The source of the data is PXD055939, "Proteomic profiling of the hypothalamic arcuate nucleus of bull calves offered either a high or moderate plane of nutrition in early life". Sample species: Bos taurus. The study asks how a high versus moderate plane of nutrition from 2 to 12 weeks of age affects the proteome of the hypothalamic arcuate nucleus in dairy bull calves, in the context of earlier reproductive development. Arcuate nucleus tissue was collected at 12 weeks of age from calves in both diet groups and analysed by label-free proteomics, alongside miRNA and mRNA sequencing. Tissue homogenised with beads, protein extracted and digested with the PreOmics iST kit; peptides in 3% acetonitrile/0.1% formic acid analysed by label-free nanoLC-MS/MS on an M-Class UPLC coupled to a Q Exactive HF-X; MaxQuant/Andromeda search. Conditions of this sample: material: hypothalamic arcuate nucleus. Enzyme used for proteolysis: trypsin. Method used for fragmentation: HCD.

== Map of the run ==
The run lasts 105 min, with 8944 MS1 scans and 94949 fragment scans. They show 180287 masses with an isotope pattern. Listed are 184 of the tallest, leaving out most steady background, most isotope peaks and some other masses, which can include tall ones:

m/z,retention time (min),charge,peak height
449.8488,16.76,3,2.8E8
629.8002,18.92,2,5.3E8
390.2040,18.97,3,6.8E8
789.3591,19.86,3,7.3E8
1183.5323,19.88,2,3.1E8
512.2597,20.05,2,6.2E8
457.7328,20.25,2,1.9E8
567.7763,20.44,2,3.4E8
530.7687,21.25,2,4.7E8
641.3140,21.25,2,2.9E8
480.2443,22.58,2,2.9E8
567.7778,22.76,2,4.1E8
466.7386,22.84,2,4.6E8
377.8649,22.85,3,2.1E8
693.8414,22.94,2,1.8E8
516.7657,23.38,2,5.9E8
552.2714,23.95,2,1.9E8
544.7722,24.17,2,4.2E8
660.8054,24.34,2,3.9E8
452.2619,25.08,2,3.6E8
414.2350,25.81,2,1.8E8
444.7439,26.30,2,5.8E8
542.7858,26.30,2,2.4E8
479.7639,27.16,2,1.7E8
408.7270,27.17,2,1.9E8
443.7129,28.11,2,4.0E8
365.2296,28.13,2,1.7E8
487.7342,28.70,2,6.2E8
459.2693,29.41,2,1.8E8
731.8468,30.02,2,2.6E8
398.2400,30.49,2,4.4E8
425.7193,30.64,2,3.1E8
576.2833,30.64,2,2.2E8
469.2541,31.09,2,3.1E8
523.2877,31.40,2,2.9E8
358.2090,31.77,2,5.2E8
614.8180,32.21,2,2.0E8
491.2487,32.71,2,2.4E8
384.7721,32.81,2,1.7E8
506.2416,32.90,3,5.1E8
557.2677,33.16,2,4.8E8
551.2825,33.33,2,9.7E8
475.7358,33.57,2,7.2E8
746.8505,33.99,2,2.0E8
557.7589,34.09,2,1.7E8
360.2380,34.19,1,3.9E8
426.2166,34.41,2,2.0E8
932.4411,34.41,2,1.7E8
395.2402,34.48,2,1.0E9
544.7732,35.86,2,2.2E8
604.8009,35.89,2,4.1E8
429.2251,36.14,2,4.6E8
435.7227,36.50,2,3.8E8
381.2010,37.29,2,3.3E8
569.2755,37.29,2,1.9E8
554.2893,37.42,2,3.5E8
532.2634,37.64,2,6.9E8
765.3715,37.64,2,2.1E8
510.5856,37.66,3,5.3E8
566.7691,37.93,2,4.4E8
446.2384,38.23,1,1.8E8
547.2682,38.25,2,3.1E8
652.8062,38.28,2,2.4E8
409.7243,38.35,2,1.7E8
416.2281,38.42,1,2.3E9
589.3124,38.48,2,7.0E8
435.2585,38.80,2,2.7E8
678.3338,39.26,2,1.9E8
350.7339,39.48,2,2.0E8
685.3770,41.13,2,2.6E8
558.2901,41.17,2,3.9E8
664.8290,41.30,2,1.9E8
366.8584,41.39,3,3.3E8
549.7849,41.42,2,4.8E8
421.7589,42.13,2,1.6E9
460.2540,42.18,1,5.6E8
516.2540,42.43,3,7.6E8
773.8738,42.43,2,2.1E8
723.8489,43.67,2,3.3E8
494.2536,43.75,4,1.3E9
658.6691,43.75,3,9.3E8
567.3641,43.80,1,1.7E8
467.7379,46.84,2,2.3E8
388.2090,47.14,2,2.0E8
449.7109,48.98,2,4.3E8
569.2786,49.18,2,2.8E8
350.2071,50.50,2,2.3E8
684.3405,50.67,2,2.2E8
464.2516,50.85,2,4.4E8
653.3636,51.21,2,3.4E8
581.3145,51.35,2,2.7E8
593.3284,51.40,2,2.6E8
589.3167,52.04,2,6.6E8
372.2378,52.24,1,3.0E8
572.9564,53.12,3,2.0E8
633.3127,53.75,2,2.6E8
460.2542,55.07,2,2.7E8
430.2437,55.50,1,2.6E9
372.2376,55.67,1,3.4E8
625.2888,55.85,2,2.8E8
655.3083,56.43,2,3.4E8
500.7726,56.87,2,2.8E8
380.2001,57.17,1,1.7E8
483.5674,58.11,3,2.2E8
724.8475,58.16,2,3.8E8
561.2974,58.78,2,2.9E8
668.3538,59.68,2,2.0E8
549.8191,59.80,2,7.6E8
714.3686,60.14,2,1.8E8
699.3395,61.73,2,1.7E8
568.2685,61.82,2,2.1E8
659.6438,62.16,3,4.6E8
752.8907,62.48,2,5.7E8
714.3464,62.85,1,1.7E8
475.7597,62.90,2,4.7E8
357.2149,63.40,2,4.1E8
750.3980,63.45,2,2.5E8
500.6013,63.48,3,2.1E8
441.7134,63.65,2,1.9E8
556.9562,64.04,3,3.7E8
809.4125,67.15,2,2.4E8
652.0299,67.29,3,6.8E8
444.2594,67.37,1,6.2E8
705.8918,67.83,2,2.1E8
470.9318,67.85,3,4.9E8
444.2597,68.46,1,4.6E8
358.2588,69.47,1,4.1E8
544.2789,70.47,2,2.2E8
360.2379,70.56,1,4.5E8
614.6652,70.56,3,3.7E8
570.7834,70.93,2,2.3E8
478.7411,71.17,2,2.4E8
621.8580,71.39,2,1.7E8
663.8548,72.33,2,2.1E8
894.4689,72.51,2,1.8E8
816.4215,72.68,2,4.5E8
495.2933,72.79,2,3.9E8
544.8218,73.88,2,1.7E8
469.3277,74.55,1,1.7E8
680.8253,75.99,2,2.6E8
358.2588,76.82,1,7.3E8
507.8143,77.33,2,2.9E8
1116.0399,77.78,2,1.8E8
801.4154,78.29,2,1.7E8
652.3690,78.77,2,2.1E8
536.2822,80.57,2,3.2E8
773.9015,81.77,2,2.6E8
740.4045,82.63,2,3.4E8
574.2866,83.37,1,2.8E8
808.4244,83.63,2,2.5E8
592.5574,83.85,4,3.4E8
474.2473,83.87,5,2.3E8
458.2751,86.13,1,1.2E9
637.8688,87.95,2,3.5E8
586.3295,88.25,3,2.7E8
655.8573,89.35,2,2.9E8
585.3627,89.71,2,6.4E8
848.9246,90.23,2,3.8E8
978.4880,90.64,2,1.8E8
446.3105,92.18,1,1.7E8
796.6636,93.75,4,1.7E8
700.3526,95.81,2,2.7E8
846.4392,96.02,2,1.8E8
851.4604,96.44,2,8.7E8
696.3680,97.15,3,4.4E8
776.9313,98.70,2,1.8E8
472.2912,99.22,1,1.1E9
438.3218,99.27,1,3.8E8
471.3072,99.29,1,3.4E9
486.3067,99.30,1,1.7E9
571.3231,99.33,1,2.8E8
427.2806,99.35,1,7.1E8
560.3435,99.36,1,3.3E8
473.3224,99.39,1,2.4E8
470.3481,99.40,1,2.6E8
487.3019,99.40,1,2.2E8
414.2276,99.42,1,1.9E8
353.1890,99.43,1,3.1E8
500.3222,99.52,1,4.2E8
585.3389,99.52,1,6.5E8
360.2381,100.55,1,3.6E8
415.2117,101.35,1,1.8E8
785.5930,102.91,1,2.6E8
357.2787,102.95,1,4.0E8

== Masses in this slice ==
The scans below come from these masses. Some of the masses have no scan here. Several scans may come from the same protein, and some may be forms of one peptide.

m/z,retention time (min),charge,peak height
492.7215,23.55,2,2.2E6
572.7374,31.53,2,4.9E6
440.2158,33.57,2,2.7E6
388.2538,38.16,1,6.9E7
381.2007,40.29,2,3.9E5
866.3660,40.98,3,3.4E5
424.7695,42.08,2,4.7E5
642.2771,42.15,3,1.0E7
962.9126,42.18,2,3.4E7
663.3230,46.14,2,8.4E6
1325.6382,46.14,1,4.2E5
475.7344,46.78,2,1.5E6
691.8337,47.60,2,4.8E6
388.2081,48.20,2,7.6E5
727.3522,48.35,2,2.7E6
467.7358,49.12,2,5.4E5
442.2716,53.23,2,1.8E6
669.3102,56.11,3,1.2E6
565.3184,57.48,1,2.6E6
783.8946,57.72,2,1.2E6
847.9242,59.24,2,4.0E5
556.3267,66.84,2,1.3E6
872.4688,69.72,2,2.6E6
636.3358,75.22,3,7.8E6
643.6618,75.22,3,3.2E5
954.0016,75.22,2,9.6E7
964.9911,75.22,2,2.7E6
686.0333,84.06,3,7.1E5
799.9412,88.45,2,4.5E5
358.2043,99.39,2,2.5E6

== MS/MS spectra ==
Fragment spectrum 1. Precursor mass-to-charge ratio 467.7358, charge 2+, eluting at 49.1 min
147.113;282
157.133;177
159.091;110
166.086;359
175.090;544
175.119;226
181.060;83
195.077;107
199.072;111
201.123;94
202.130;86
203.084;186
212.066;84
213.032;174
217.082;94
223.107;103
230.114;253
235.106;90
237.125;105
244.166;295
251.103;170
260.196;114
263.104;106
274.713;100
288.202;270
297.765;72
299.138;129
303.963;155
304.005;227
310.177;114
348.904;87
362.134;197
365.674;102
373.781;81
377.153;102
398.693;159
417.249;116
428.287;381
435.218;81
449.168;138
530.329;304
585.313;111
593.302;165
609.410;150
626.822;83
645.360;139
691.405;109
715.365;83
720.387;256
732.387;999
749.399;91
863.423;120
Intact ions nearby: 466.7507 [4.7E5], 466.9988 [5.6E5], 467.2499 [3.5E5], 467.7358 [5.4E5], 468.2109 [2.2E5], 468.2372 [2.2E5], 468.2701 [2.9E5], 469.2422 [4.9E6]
Peptide candidates:
1) AMSDLELR [0.99]
Source protein: Vasopressin-neurophysin 2-copeptin (AVP, P01180)
Peak labels:
732.39	y6
175.09	a2
530.33	y4
288.20	y2
175.12	y1
203.08	b2
645.36	y5
863.42	y7
417.25	y3
715.37	y6-17

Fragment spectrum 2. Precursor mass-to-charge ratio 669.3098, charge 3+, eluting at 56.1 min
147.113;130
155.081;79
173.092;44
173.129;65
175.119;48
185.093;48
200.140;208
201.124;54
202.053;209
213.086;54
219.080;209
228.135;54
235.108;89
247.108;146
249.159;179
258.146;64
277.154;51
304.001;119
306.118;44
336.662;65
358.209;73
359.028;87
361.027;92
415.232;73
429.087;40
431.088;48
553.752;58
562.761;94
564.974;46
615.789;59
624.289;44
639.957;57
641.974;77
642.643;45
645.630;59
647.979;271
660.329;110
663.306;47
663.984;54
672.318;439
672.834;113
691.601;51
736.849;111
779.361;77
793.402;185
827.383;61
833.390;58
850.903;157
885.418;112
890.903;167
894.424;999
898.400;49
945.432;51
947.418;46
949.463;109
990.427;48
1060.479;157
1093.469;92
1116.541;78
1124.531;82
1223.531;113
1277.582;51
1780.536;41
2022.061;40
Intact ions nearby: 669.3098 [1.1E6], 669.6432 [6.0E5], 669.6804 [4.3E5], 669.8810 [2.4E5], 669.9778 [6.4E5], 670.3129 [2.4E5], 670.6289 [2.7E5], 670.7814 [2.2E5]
Peptide candidates:
1) AM(+15.99)SDLELRQ(+0.98)C(+57.02)LPC(+57.02)GPGGK [0.98]
Source protein: Vasopressin-neurophysin 2-copeptin (AVP, P01180)
Peak labels:
894.42	y16(2+)
672.32	y7
647.98	prec-64(3+)
219.08	b2
793.40	y14(2+)
850.90	y15(2+)
147.11	y1
885.42	y16-18(2+)
736.85	y13(2+)
155.08	b2-64
415.23	y5
358.21	y4
336.66	y7(2+)
645.63	y17(3+)
615.79	y11(2+)
945.43	y9
663.31	prec-18(3+)
306.12	b3

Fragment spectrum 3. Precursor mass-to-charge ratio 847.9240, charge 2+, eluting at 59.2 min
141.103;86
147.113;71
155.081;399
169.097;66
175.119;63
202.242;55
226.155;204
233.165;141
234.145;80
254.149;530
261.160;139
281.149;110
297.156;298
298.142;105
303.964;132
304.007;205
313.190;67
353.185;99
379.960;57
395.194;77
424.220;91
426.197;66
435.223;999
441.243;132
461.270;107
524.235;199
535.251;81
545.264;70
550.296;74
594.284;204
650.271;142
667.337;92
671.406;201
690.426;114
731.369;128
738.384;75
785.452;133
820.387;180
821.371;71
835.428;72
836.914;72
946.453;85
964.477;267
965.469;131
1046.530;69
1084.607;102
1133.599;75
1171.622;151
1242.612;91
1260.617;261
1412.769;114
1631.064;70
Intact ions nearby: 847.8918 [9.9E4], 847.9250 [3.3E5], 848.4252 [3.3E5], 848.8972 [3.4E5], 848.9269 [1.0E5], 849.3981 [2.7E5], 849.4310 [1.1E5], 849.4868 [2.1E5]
Peptide candidates:
1) QLAGAPEPAEPAQPGVY [0.90]
Source protein: Vasopressin-neurophysin 2-copeptin (AVP, P01180)
Peak labels:
435.22	y4
254.15	int PGV
297.16	int PAQ
964.48	b10
1260.62	b13
594.28	int PAEPAQ
524.24	int PEPAE
441.24	b5
731.37	y7
281.15	y2
667.34	b7
424.22	b5-17
1242.61	b13-18
946.45	b10-18
395.19	int APEP
550.30	int PAQPGV
835.43	b9
426.20	int EPAQ

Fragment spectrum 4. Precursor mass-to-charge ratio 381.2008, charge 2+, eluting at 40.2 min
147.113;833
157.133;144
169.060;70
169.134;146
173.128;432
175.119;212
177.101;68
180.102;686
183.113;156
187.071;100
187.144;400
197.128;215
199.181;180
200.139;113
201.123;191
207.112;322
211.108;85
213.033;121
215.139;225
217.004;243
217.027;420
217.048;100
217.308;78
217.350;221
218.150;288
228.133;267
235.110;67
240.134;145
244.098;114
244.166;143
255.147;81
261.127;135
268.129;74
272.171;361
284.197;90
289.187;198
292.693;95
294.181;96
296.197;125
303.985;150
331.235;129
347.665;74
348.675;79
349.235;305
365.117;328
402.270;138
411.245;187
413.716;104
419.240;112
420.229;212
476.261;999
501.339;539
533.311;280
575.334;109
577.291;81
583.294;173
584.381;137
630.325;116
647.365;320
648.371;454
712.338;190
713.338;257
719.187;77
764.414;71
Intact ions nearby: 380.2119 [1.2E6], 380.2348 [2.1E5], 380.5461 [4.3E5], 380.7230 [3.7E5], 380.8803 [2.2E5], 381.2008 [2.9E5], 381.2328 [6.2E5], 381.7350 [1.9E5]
Peptide candidates:
1) EGVGFPR [0.99]
Source protein: Vasopressin-neurophysin 2-copeptin (AVP, P01180)
Peak labels:
476.26	y4
272.17	y2
175.12	y1
419.24	y3
575.33	y5
187.07	b2
255.15	y2-17
268.13	b3-18
169.06	b2-18
Probable second peptide in the scan: LM(+15.99)VALAK, charge 2, m/z 381.23; its peaks: y1 147.11, y2 218.15, b2 261.13, y3 331.24, y4 402.27, y5 501.34, y6 648.37

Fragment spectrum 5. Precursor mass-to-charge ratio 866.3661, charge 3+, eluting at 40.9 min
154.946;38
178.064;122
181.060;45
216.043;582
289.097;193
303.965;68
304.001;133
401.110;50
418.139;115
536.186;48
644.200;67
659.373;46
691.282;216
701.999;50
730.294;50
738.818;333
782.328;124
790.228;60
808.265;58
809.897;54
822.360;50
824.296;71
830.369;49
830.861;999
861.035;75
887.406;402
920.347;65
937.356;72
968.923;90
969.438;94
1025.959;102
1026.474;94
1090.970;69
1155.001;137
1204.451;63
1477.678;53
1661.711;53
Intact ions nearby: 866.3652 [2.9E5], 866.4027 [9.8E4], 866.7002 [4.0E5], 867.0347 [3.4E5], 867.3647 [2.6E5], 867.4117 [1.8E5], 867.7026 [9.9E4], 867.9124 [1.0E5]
Peptide candidates: no confident match

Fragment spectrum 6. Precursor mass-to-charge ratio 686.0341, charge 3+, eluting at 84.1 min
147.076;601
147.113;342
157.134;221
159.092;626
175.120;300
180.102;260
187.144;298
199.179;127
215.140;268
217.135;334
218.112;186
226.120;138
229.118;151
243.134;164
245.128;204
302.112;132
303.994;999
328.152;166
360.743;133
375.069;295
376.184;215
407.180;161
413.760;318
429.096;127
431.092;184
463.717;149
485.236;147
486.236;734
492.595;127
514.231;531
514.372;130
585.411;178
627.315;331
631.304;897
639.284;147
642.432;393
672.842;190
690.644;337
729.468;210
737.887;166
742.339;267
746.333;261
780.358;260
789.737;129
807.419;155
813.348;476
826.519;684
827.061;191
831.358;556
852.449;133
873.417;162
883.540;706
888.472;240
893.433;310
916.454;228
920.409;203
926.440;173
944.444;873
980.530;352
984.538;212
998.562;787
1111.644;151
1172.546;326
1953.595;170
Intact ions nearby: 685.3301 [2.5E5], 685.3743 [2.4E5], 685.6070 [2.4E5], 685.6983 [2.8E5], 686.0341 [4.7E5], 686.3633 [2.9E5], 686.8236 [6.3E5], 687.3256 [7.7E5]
Peptide candidates:
1) ANDRSN(+0.98)ATLLDGPSGALLLR with an M+1 precursor [0.45]
2) AN(+0.98)DRSNATLLDGPSGALLLR with an M+1 precursor [0.40]
Source protein: Vasopressin-neurophysin 2-copeptin (AVP, P01180)
Peak labels (top candidate):
944.44	b9
998.56	y10
883.54	y9
826.52	y8
831.36	b8
813.35	b8-18
642.43	y6
1172.55	b11
413.76	y8(2+)
175.12	y1
916.45	a9
729.47	y7
585.41	y5
926.44	b9-18
407.18	b8-18(2+)
1111.64	y11
463.72	b9-18(2+)
514.37	y4

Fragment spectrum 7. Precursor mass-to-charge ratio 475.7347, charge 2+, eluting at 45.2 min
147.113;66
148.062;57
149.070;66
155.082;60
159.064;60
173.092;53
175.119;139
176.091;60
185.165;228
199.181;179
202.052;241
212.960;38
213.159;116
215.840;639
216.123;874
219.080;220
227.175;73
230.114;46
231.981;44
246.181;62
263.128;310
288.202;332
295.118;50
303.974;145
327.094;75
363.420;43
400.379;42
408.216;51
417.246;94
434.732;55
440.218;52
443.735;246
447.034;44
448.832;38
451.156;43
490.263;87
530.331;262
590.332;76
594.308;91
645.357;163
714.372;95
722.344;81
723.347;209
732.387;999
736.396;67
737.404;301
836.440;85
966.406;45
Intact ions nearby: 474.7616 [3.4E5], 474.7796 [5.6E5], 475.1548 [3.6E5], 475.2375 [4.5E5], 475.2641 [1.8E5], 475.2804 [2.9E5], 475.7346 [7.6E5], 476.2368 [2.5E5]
Relative to scan 1, this peptide measures about 16.00 Da heavier. The peaks in common include that scan's y1, y2, y3, y4, y5 and y6. Shifted by that mass: scan 1's b2 to 219.08.
Peptide candidates:
1) AM(+15.99)SDLELR [0.99]
Source protein: Vasopressin-neurophysin 2-copeptin (AVP, P01180)
Peak labels:
732.39	y6
288.20	y2
530.33	y4
443.74	prec-64(2+)
219.08	b2
645.36	y5
175.12	y1
714.37	y6-18
417.25	y3
155.08	b2-64
440.22	y7(2+)
408.22	y7-64(2+)

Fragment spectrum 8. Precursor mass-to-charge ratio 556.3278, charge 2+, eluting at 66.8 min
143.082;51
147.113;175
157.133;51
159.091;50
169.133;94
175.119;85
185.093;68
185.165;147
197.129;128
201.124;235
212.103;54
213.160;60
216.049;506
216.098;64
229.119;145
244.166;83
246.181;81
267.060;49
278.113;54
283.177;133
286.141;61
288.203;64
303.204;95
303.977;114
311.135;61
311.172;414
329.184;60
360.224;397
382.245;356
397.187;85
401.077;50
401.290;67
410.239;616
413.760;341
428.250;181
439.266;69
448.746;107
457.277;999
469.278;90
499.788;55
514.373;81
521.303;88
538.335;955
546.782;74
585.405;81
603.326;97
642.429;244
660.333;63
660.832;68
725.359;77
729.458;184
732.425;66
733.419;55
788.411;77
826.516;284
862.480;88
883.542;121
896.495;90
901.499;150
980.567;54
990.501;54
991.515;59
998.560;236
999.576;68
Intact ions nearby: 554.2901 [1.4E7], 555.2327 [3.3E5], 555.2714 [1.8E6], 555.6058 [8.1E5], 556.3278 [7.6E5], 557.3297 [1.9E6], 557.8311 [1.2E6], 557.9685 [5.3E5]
Peptide candidates:
1) LDGPSGALLLR [0.99]
Source protein: Vasopressin-neurophysin 2-copeptin (AVP, P01180)
Peak labels:
413.76	y8(2+)
826.52	y8
642.43	y6
998.56	y10
201.12	a2
729.46	y7
229.12	b2
883.54	y9
175.12	y1
585.41	y5
514.37	y4
401.29	y3
288.20	y2
216.10	int SGA
286.14	b3
329.18	int SGAL
499.79	y10(2+)
980.57	y10-18

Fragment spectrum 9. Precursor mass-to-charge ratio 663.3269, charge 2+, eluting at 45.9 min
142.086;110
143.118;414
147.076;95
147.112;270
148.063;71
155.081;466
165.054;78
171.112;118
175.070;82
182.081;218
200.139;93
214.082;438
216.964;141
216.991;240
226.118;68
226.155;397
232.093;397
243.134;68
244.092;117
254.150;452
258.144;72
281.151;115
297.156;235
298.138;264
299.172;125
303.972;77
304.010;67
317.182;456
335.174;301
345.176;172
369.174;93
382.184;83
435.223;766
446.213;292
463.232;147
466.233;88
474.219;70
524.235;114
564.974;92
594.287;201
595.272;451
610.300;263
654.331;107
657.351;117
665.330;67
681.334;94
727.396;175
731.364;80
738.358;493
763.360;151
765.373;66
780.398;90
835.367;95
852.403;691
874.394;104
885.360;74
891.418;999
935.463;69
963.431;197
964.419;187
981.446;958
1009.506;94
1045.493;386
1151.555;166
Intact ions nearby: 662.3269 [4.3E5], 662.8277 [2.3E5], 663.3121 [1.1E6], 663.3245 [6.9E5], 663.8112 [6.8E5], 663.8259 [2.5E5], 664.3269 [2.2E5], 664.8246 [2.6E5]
Compared with scan 3, this peptide measures about 369.19 Da lighter. Recurring here: that scan's y2, y4 and y7. Shifted by that mass: scan 3's b7 to 298.14 (b3 here), b9 to 466.23 (b5 here), b10 to 595.27 (b6 here), b13 to 891.42 (b9 here).
Peptide candidates:
1) APEPAEPAQPGVY [0.90]
Source protein: Vasopressin-neurophysin 2-copeptin (AVP, P01180)
Peak labels:
891.42	b9
435.22	y4
254.15	int PGV
595.27	b6
1045.49	b11
298.14	b3
297.16	int PAQ
182.08	y1
594.29	int PAEPAQ
763.36	b8
281.15	y2
524.24	int PEPAE
874.39	b9-17
369.17	int AEPA
466.23	b5
731.36	y7

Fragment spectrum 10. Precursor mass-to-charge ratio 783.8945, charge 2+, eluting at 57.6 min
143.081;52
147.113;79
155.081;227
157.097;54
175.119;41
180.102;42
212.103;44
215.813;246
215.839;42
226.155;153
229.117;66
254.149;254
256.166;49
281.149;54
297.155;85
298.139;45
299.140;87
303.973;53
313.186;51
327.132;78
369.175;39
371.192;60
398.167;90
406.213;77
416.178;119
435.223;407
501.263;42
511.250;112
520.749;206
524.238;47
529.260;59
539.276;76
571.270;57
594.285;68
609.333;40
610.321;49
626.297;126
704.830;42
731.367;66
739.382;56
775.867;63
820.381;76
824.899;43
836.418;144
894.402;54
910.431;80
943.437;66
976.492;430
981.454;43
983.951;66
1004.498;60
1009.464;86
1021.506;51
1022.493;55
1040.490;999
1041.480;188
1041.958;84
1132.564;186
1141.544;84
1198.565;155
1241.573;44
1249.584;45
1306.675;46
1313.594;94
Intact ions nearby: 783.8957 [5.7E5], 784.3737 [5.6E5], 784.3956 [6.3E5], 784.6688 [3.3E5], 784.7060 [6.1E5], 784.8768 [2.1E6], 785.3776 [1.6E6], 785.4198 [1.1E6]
Compared with scan 3, the neutral mass is about 128.06 Da lighter. The peaks in common include scan 3's y2, y4 and y7. Shifted by that mass: that scan's b5 to 313.19 (b4 here), b7 to 539.28 (b6 here), b10 to 836.42 (b9 here), b13 to 1132.56 (b12 here).
Peptide candidates:
1) LAGAPEPAEPAQPGVY [0.85]
Source protein: Vasopressin-neurophysin 2-copeptin (AVP, P01180)
Peak labels:
435.22	y4
1132.56	b12
836.42	b9
539.28	b6
731.37	y7
1004.50	b11
281.15	y2
313.19	b4

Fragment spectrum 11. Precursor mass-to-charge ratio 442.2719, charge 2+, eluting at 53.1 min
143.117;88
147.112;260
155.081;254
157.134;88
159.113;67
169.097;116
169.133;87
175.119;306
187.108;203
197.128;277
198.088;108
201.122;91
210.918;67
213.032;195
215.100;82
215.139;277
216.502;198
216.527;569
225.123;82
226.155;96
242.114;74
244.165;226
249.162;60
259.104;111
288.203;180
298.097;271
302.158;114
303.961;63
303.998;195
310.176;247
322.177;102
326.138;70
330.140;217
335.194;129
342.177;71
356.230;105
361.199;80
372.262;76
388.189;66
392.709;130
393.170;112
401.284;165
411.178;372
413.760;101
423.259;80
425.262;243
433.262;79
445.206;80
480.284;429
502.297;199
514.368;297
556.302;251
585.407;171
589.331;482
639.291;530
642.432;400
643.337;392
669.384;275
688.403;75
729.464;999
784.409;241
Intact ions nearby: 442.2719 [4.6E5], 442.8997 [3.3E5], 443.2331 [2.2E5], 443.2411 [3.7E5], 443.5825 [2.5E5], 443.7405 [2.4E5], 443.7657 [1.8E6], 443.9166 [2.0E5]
Against scan 8, the neutral mass is about 228.11 Da lighter. Shared peaks include that scan's y1, y2, y3, y4, y5, y6, y7 and y8(2+).
Peptide candidates:
1) GPSGALLLR [0.99]
Source protein: Vasopressin-neurophysin 2-copeptin (AVP, P01180)
Peak labels:
729.46	y7
642.43	y6
175.12	y1
514.37	y4
155.08	b2
288.20	y2
585.41	y5
401.28	y3
356.23	y7-18(2+)
413.76	y8(2+)
433.26	prec-18(2+)
242.11	b3

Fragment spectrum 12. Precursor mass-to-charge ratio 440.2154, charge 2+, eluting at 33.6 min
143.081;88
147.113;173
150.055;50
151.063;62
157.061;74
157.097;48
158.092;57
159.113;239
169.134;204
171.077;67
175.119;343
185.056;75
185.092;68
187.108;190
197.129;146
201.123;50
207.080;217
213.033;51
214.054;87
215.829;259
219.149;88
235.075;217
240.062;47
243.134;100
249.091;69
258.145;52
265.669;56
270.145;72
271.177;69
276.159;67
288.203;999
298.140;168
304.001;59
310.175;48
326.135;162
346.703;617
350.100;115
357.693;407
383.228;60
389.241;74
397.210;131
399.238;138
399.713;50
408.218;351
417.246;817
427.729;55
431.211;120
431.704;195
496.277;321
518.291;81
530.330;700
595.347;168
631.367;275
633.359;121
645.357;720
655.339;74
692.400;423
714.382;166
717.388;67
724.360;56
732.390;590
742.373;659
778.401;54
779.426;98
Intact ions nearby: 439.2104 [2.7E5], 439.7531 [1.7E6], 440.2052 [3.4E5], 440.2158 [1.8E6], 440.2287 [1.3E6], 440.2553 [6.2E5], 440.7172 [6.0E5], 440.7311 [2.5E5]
Compared with scan 7, this peptide measures about 71.04 Da lighter. The peaks in common include that scan's y1, y2, y3, y4, y5 and y6.
Peptide candidates:
1) M(+15.99)SDLELR [0.99]
Source protein: Vasopressin-neurophysin 2-copeptin (AVP, P01180)
Peak labels:
288.20	y2
417.25	y3
645.36	y5
530.33	y4
732.39	y6
357.69	y6-18(2+)
408.22	prec-64(2+)
175.12	y1
207.08	a2
235.08	b2
431.70	prec-17(2+)
714.38	y6-18
399.24	y3-18
431.21	prec-18(2+)
350.10	b3
243.13	int LE
271.18	y2-17
171.08	b2-64
158.09	y1-17
265.67	y4(2+)

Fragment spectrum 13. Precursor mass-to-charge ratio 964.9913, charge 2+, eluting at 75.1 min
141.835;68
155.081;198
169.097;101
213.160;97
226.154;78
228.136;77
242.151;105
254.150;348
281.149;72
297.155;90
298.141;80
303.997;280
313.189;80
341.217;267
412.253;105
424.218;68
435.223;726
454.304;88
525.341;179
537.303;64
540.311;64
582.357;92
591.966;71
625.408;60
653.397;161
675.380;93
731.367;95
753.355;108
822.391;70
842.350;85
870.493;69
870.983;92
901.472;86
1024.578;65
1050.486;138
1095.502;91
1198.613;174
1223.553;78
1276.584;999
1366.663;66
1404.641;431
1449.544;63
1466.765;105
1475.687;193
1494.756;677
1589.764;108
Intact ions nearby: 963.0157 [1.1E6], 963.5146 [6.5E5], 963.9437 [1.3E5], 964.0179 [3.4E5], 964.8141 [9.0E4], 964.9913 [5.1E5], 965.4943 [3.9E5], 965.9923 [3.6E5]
Relative to scan 3, the neutral mass is about 234.13 Da heavier. The peaks in common include scan 3's y2, y4 and y7. Moved by the same mass: that scan's b7 to 901.47 (b9 here), b10 to 1198.61 (b12 here), b13 to 1494.76 (b15 here).
Peptide candidates:
1) LVQLAGAPEPAEPAQPGVY with a sodium ion in place of a proton (+21.982 Da); the site is not settled [0.90]
Source protein: Vasopressin-neurophysin 2-copeptin (AVP, P01180)
Peak labels:
1276.58	y12
435.22	y4
1494.76	b15
1404.64	y14
254.15	int PGV
341.22	b3
155.08	int PG
1475.69	y15
525.34	b5
1198.61	b12
653.40	b7
242.15	int QL
412.25	int VQLA
1466.77	a15
169.10	int AP
213.16	b2
731.37	y7
582.36	b6
297.16	int PAQ
454.30	b4
901.47	b9
313.19	int QLA
298.14	int PAE
228.14	int VQ
281.15	y2

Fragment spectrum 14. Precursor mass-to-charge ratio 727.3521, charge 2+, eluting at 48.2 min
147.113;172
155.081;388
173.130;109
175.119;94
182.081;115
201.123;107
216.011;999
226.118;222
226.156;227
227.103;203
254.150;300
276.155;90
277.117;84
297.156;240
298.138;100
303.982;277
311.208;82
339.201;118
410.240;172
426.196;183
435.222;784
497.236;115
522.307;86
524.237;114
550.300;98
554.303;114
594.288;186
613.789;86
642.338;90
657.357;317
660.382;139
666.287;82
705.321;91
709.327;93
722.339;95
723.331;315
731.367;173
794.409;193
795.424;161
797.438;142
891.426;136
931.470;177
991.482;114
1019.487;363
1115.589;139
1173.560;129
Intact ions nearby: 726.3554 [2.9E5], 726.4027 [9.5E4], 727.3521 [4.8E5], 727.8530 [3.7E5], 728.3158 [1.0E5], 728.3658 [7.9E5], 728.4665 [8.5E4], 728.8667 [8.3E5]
Relative to scan 10, the neutral mass is about 113.08 Da lighter. Shared peaks include scan 10's y4 and y7. Shifted by that mass: scan 10's b6 to 426.20 (b5 here), b9 to 723.33 (b8 here), b11 to 891.43 (b10 here), b12 to 1019.49 (b11 here).
Peptide candidates:
1) AGAPEPAEPAQPGVY [0.99]
Source protein: Vasopressin-neurophysin 2-copeptin (AVP, P01180)
Peak labels:
435.22	y4
1019.49	b11
723.33	b8
254.15	int PGV
297.16	b4
226.12	int GAP
594.29	b7
426.20	b5
931.47	y9
731.37	y7
891.43	b10
1173.56	b13
182.08	y1
991.48	a11
524.24	int PEPAE
298.14	int APE
550.30	int PAQPGV
705.32	b8-18

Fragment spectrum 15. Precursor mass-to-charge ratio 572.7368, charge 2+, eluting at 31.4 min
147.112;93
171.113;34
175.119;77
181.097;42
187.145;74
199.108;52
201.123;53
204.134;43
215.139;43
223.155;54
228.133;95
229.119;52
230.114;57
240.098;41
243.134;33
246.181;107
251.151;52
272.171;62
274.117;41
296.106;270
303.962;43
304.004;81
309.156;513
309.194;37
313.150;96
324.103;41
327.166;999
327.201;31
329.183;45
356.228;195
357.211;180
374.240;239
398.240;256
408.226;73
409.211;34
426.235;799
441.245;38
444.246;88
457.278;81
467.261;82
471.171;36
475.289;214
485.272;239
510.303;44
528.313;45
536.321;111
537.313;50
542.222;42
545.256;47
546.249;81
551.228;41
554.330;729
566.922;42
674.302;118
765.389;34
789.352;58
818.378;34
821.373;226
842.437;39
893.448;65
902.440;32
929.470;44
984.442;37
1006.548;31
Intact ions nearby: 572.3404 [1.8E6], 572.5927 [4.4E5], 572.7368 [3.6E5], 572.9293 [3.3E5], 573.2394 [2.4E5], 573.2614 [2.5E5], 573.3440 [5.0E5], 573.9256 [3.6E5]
Peptide candidates:
1) C(+57.02)YFQNC(+57.02)PR [0.85]
Source protein: Vasopressin-neurophysin 2-copeptin (AVP, P01180)
Peak labels:
296.11	a2
821.37	y6
674.30	y5
546.25	y4
175.12	y1
272.17	y2
324.10	b2
984.44	y7
471.17	b3

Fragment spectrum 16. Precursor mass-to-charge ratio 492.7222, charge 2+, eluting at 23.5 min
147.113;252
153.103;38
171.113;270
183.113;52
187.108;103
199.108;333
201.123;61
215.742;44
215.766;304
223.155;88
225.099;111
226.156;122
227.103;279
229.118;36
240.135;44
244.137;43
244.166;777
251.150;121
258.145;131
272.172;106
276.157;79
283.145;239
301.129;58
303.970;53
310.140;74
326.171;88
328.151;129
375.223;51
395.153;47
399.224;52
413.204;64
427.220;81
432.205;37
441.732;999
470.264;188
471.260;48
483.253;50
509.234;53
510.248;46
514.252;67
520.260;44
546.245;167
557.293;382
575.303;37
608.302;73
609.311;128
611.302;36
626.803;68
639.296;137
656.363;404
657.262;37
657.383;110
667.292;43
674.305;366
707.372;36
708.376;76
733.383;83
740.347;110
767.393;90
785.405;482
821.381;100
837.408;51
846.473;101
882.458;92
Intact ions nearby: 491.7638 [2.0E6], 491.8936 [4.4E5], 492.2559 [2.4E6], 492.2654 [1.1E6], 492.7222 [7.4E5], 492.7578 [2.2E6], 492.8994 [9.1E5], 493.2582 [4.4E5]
Compared with scan 15, this peptide measures about 160.03 Da lighter. Recurring here: scan 15's y2, y4, y5 and y6.
Peptide candidates:
1) YFQNC(+57.02)PR [0.85]
Source protein: Vasopressin-neurophysin 2-copeptin (AVP, P01180)
Peak labels:
674.31	y5
283.15	a2
546.25	y4
272.17	y2
821.38	y6
432.21	y3

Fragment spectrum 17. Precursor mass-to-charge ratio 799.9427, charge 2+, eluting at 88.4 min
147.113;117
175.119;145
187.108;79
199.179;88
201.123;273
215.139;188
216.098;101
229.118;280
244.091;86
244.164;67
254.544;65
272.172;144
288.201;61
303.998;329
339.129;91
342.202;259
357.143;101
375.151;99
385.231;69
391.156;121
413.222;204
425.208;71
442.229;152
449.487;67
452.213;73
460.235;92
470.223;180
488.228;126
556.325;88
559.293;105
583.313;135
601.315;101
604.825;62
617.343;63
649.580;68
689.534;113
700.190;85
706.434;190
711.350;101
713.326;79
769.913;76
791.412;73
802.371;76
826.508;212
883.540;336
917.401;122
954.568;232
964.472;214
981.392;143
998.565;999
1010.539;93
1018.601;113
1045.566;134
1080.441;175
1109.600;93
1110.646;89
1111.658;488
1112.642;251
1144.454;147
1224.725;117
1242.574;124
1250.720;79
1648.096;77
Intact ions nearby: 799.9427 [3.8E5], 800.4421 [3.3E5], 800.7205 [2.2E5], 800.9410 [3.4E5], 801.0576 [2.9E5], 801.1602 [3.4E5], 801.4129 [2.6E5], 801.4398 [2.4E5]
Compared with scan 8, this peptide measures about 487.23 Da heavier. The peaks in common include scan 8's y1, y2, y8, y9 and y10.
Peptide candidates:
1) SN(+0.98)ATLLDGPSGALLLR [0.85]
Source protein: Vasopressin-neurophysin 2-copeptin (AVP, P01180)
Peak labels:
998.57	y10
1111.66	y11
883.54	y9
342.20	int LLD
826.51	y8
470.22	b5-18
175.12	y1
583.31	b6-18
488.23	b5
1224.73	y12
216.10	int SGA
601.32	b6
357.14	b4-18
375.15	b4
556.33	y11(2+)
791.41	prec-17(2+)
288.20	y2

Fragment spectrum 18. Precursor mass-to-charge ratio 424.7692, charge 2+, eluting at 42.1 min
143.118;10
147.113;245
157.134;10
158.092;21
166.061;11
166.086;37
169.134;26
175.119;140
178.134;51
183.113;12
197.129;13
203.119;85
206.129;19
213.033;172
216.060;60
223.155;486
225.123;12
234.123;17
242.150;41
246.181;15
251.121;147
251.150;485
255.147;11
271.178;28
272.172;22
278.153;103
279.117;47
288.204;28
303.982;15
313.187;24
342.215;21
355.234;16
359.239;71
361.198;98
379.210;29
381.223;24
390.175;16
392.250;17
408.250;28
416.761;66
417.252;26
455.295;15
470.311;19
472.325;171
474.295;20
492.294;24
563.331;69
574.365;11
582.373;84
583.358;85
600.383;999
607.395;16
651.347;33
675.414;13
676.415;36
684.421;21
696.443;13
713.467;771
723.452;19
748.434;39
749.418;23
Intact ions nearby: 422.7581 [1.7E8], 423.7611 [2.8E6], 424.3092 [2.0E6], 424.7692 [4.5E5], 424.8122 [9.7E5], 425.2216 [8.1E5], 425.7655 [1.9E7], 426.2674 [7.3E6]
Peptide candidates:
1) LQLLPHK [0.80]
Source protein: Quinone oxidoreductase-like protein 1 (CRYZL1, Q59A28), if the peptide is right
Peak labels:
147.11	y1
242.15	b2
381.22	y3
684.42	b6-18
355.23	b3
607.40	y5
225.12	b2-17

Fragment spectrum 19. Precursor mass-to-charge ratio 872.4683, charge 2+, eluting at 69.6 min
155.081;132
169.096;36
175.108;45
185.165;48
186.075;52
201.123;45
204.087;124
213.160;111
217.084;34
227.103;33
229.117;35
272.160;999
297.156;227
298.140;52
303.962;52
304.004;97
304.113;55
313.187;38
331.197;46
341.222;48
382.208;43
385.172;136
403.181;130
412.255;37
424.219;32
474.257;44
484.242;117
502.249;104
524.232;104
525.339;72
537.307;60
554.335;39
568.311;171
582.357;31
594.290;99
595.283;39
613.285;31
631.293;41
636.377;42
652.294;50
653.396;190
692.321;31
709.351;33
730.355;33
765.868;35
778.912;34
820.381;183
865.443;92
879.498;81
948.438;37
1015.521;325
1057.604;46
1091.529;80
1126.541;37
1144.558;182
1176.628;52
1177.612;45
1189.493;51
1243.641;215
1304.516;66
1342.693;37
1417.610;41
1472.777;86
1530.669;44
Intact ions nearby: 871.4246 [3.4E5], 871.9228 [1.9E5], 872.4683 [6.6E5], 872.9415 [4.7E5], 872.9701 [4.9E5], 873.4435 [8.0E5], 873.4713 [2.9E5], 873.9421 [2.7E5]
Compared with scan 13, the neutral mass is about 185.05 Da lighter. The peaks in common include that scan's b2, b3, b5, b6 and b7. Shifted by that mass: scan 13's y12 to 1091.53 (y11 here).
Peptide candidates:
1) LVQLAGAPEPAEPAQPGV [0.99]
Source protein: Vasopressin-neurophysin 2-copeptin (AVP, P01180)
Peak labels:
272.16	y3
297.16	int PAQ
653.40	b7
1144.56	y12-18
568.31	y6
155.08	int PG
213.16	b2
524.23	int PEPAE
594.29	int PAEPAQ
865.44	y9
1472.78	b15
879.50	b9
1091.53	y11
525.34	b5
298.14	int APE
1176.63	b12
341.22	b3
185.17	a2
175.11	y2
382.21	y4-18
636.38	b7-17
313.19	int QLA
412.26	int VQLA
169.10	int AP
227.10	int PE
582.36	b6

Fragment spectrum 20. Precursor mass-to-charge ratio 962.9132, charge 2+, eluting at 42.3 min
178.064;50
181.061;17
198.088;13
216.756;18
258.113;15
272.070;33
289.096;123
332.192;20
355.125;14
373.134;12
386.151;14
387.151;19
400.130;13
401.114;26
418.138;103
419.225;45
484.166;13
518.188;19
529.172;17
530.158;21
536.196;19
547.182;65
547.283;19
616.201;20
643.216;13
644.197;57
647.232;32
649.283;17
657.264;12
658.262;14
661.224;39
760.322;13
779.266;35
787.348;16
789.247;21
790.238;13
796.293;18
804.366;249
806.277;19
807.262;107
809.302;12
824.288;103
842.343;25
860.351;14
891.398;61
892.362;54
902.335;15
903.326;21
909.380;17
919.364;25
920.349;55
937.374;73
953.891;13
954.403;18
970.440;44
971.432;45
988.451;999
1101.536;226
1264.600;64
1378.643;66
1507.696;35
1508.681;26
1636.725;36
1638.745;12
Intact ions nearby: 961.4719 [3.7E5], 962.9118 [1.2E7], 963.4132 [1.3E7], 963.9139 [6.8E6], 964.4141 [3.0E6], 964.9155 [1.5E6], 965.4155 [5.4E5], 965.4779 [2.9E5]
Peptide candidates:
1) C(+57.02)QEENYLPSPC(+57.02)QSGQK [0.99]
Source protein: Vasopressin-neurophysin 2-copeptin (AVP, P01180) (or a close relative)
Peak labels:
988.45	y9
804.37	y7
1101.54	y10
289.10	b2
807.26	b6-17
418.14	b3
824.29	b6
937.37	b7
1378.64	y12
547.18	b4
1264.60	y11
891.40	y8
644.20	b5-17
920.35	b7-17
971.43	y9-17
419.23	y4
970.44	y9-18
661.22	b5
1636.73	y14
1507.70	y13
272.07	b2-17
401.11	b3-17
919.36	b7-18
530.16	b4-17
332.19	y3
806.28	b6-18
387.15	int QEE
547.28	y5
536.20	int EENY
796.29	a6
954.40	prec-17(2+)
529.17	b4-18
909.38	a7
386.15	int PC(+57.02)Q
355.13	int EEN-18
658.26	int PC(+57.02)QSGQ
643.22	b5-18
400.13	b3-18
373.13	int EEN
657.26	int PSPC(+57.02)QS

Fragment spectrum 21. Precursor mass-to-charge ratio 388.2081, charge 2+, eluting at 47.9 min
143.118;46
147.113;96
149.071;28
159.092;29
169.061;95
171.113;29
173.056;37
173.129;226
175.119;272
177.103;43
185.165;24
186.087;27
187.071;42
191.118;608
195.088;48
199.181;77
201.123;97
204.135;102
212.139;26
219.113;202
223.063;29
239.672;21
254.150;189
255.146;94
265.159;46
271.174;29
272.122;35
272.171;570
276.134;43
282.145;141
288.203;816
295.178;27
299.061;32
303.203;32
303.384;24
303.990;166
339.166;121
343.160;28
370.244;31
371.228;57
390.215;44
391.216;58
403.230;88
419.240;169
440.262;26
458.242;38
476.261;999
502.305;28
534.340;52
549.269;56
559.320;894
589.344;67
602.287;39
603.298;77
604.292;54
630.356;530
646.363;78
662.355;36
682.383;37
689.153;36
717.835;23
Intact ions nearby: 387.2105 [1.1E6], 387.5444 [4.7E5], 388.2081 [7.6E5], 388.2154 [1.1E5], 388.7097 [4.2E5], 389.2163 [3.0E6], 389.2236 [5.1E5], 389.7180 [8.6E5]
Peptide candidates:
1) EGIGFPR [0.99]
Source protein: a variant or close relative of Vasopressin-neurophysin 2-copeptin (AVP, P01180)
Peak labels:
476.26	y4
272.17	y2
175.12	y1
419.24	y3
282.15	b3-18
339.17	b4-18
169.06	b2-18
255.15	y2-17
646.36	y6
589.34	y5
187.07	b2
295.18	y5(2+)

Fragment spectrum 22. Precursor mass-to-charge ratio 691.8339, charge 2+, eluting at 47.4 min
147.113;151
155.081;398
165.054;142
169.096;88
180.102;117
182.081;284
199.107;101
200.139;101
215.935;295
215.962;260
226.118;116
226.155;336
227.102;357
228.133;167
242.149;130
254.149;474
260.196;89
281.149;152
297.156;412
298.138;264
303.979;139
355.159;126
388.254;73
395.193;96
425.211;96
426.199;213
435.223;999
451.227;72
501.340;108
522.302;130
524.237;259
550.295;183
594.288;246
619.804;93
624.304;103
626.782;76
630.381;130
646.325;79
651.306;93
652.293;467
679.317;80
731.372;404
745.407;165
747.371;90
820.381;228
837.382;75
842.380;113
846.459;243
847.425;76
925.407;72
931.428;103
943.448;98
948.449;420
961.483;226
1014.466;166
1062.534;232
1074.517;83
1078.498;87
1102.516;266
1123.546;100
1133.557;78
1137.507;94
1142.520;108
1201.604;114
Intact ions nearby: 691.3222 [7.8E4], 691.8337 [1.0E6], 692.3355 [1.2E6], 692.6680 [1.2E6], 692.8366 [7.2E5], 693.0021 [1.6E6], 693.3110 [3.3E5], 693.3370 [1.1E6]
Compared with scan 9, this peptide measures about 57.01 Da heavier. The peaks in common include that scan's y1, y2, y4 and y7. Shifted by that mass: that scan's b3 to 355.16 (b4 here), b6 to 652.29 (b7 here), b8 to 820.38 (b9 here), b9 to 948.45 (b10 here), b11 to 1102.52 (b12 here).
Peptide candidates:
1) GAPEPAEPAQPGVY [0.99]
Source protein: Vasopressin-neurophysin 2-copeptin (AVP, P01180)
Peak labels:
435.22	y4
254.15	int PGV
652.29	b7
948.45	b10
297.16	int PAQ
731.37	y7
182.08	y1
1102.52	b12
298.14	int APE
524.24	int PEPAE
594.29	int PAEPAQ
820.38	b9
426.20	int EPAQ
550.30	int PAQPGV
281.15	y2
355.16	b4
226.12	b3
395.19	int APEP
1074.52	a12
451.23	int PAQPG

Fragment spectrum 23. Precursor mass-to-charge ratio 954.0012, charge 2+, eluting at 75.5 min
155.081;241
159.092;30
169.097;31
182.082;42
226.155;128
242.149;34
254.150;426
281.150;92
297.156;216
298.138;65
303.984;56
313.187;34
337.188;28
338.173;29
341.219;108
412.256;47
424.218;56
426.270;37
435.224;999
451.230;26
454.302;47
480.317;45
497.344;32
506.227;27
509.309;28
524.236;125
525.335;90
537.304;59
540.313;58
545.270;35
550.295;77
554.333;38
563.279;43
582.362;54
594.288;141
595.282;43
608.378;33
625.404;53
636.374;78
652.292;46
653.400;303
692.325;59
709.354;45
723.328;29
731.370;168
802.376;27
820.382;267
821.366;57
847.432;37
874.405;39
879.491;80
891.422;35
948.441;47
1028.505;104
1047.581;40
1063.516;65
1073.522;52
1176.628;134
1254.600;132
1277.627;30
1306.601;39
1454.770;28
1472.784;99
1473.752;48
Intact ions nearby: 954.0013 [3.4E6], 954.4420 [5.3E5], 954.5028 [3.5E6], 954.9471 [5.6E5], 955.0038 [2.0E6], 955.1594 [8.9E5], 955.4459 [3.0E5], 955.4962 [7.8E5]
Relative to scan 13, this peptide measures about 21.98 Da lighter. Recurring here: that scan's b3, b4, b5, b6, b7, y2, y4 and y7. Moved by the same mass: scan 13's b9 to 879.49, b12 to 1176.63, b15 to 1472.78, y12 to 1254.60.
Peptide candidates:
1) LVQLAGAPEPAEPAQPGVY [0.99]
Source protein: Vasopressin-neurophysin 2-copeptin (AVP, P01180)
Peak labels:
435.22	y4
254.15	int PGV
653.40	b7
155.08	int PG
297.16	int PAQ
731.37	y7
594.29	int PAEPAQ
1176.63	b12
1254.60	y12
524.24	int PEPAE
341.22	b3
1028.51	y10
1472.78	b15
281.15	y2
525.34	b5
879.49	b9
636.37	b7-17
550.30	int PAQPGV
298.14	int APE
582.36	b6
625.40	a7
412.26	int VQLA
454.30	b4
563.28	y5
182.08	y1
1047.58	b11
313.19	int QLA
242.15	int QL
497.34	a5
169.10	int AP
338.17	y3
1454.77	b15-18
451.23	int PAQPG

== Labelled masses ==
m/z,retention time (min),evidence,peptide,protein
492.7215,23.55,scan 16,YFQNC(+57.02)PR,AVP
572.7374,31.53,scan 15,C(+57.02)YFQNC(+57.02)PR,AVP
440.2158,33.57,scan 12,M(+15.99)SDLELR,AVP
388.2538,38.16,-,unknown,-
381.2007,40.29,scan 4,EGVGFPR,AVP
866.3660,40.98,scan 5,unknown,-
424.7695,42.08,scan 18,LQLLPHK (uncertain),"CRYZL1, if the peptide is right"
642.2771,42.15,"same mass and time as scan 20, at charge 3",C(+57.02)QEENYLPSPC(+57.02)QSGQK,AVP (or a close relative)
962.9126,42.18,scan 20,C(+57.02)QEENYLPSPC(+57.02)QSGQK,AVP (or a close relative)
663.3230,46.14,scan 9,APEPAEPAQPGVY,AVP
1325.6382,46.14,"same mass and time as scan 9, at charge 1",APEPAEPAQPGVY,AVP
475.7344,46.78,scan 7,AM(+15.99)SDLELR,AVP
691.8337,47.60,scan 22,GAPEPAEPAQPGVY,AVP
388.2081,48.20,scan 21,EGIGFPR,a variant or close relative of AVP
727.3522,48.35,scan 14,AGAPEPAEPAQPGVY,AVP
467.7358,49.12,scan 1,AMSDLELR,AVP
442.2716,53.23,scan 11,GPSGALLLR,AVP
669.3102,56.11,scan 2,AM(+15.99)SDLELRQ(+0.98)C(+57.02)LPC(+57.02)GPGGK,AVP
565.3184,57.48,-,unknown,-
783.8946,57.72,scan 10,LAGAPEPAEPAQPGVY,AVP
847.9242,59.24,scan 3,QLAGAPEPAEPAQPGVY,AVP
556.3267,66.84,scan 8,LDGPSGALLLR,AVP
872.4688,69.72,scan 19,LVQLAGAPEPAEPAQPGV,AVP
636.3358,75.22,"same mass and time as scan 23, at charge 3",LVQLAGAPEPAEPAQPGVY,AVP
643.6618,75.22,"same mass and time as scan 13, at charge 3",LVQLAGAPEPAEPAQPGVY with a sodium ion in place of a proton (+21.982 Da); the site is not settled,AVP
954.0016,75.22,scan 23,LVQLAGAPEPAEPAQPGVY,AVP
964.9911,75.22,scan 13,LVQLAGAPEPAEPAQPGVY with a sodium ion in place of a proton (+21.982 Da) (unlocalised),AVP
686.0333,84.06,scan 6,ANDRSN(+0.98)ATLLDGPSGALLLR with an M+1 precursor (uncertain),AVP
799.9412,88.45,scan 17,SN(+0.98)ATLLDGPSGALLLR,AVP
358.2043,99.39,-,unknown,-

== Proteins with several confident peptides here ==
- Scans 1, 2, 3, 4, 6, 7, 8, 9, 10, 11, 12, 13, 14, 15, 16, 17, 19, 20, 21, 22 and 23: 19 peptides of Vasopressin-neurophysin 2-copeptin (AVP, P01180) or of its close relatives.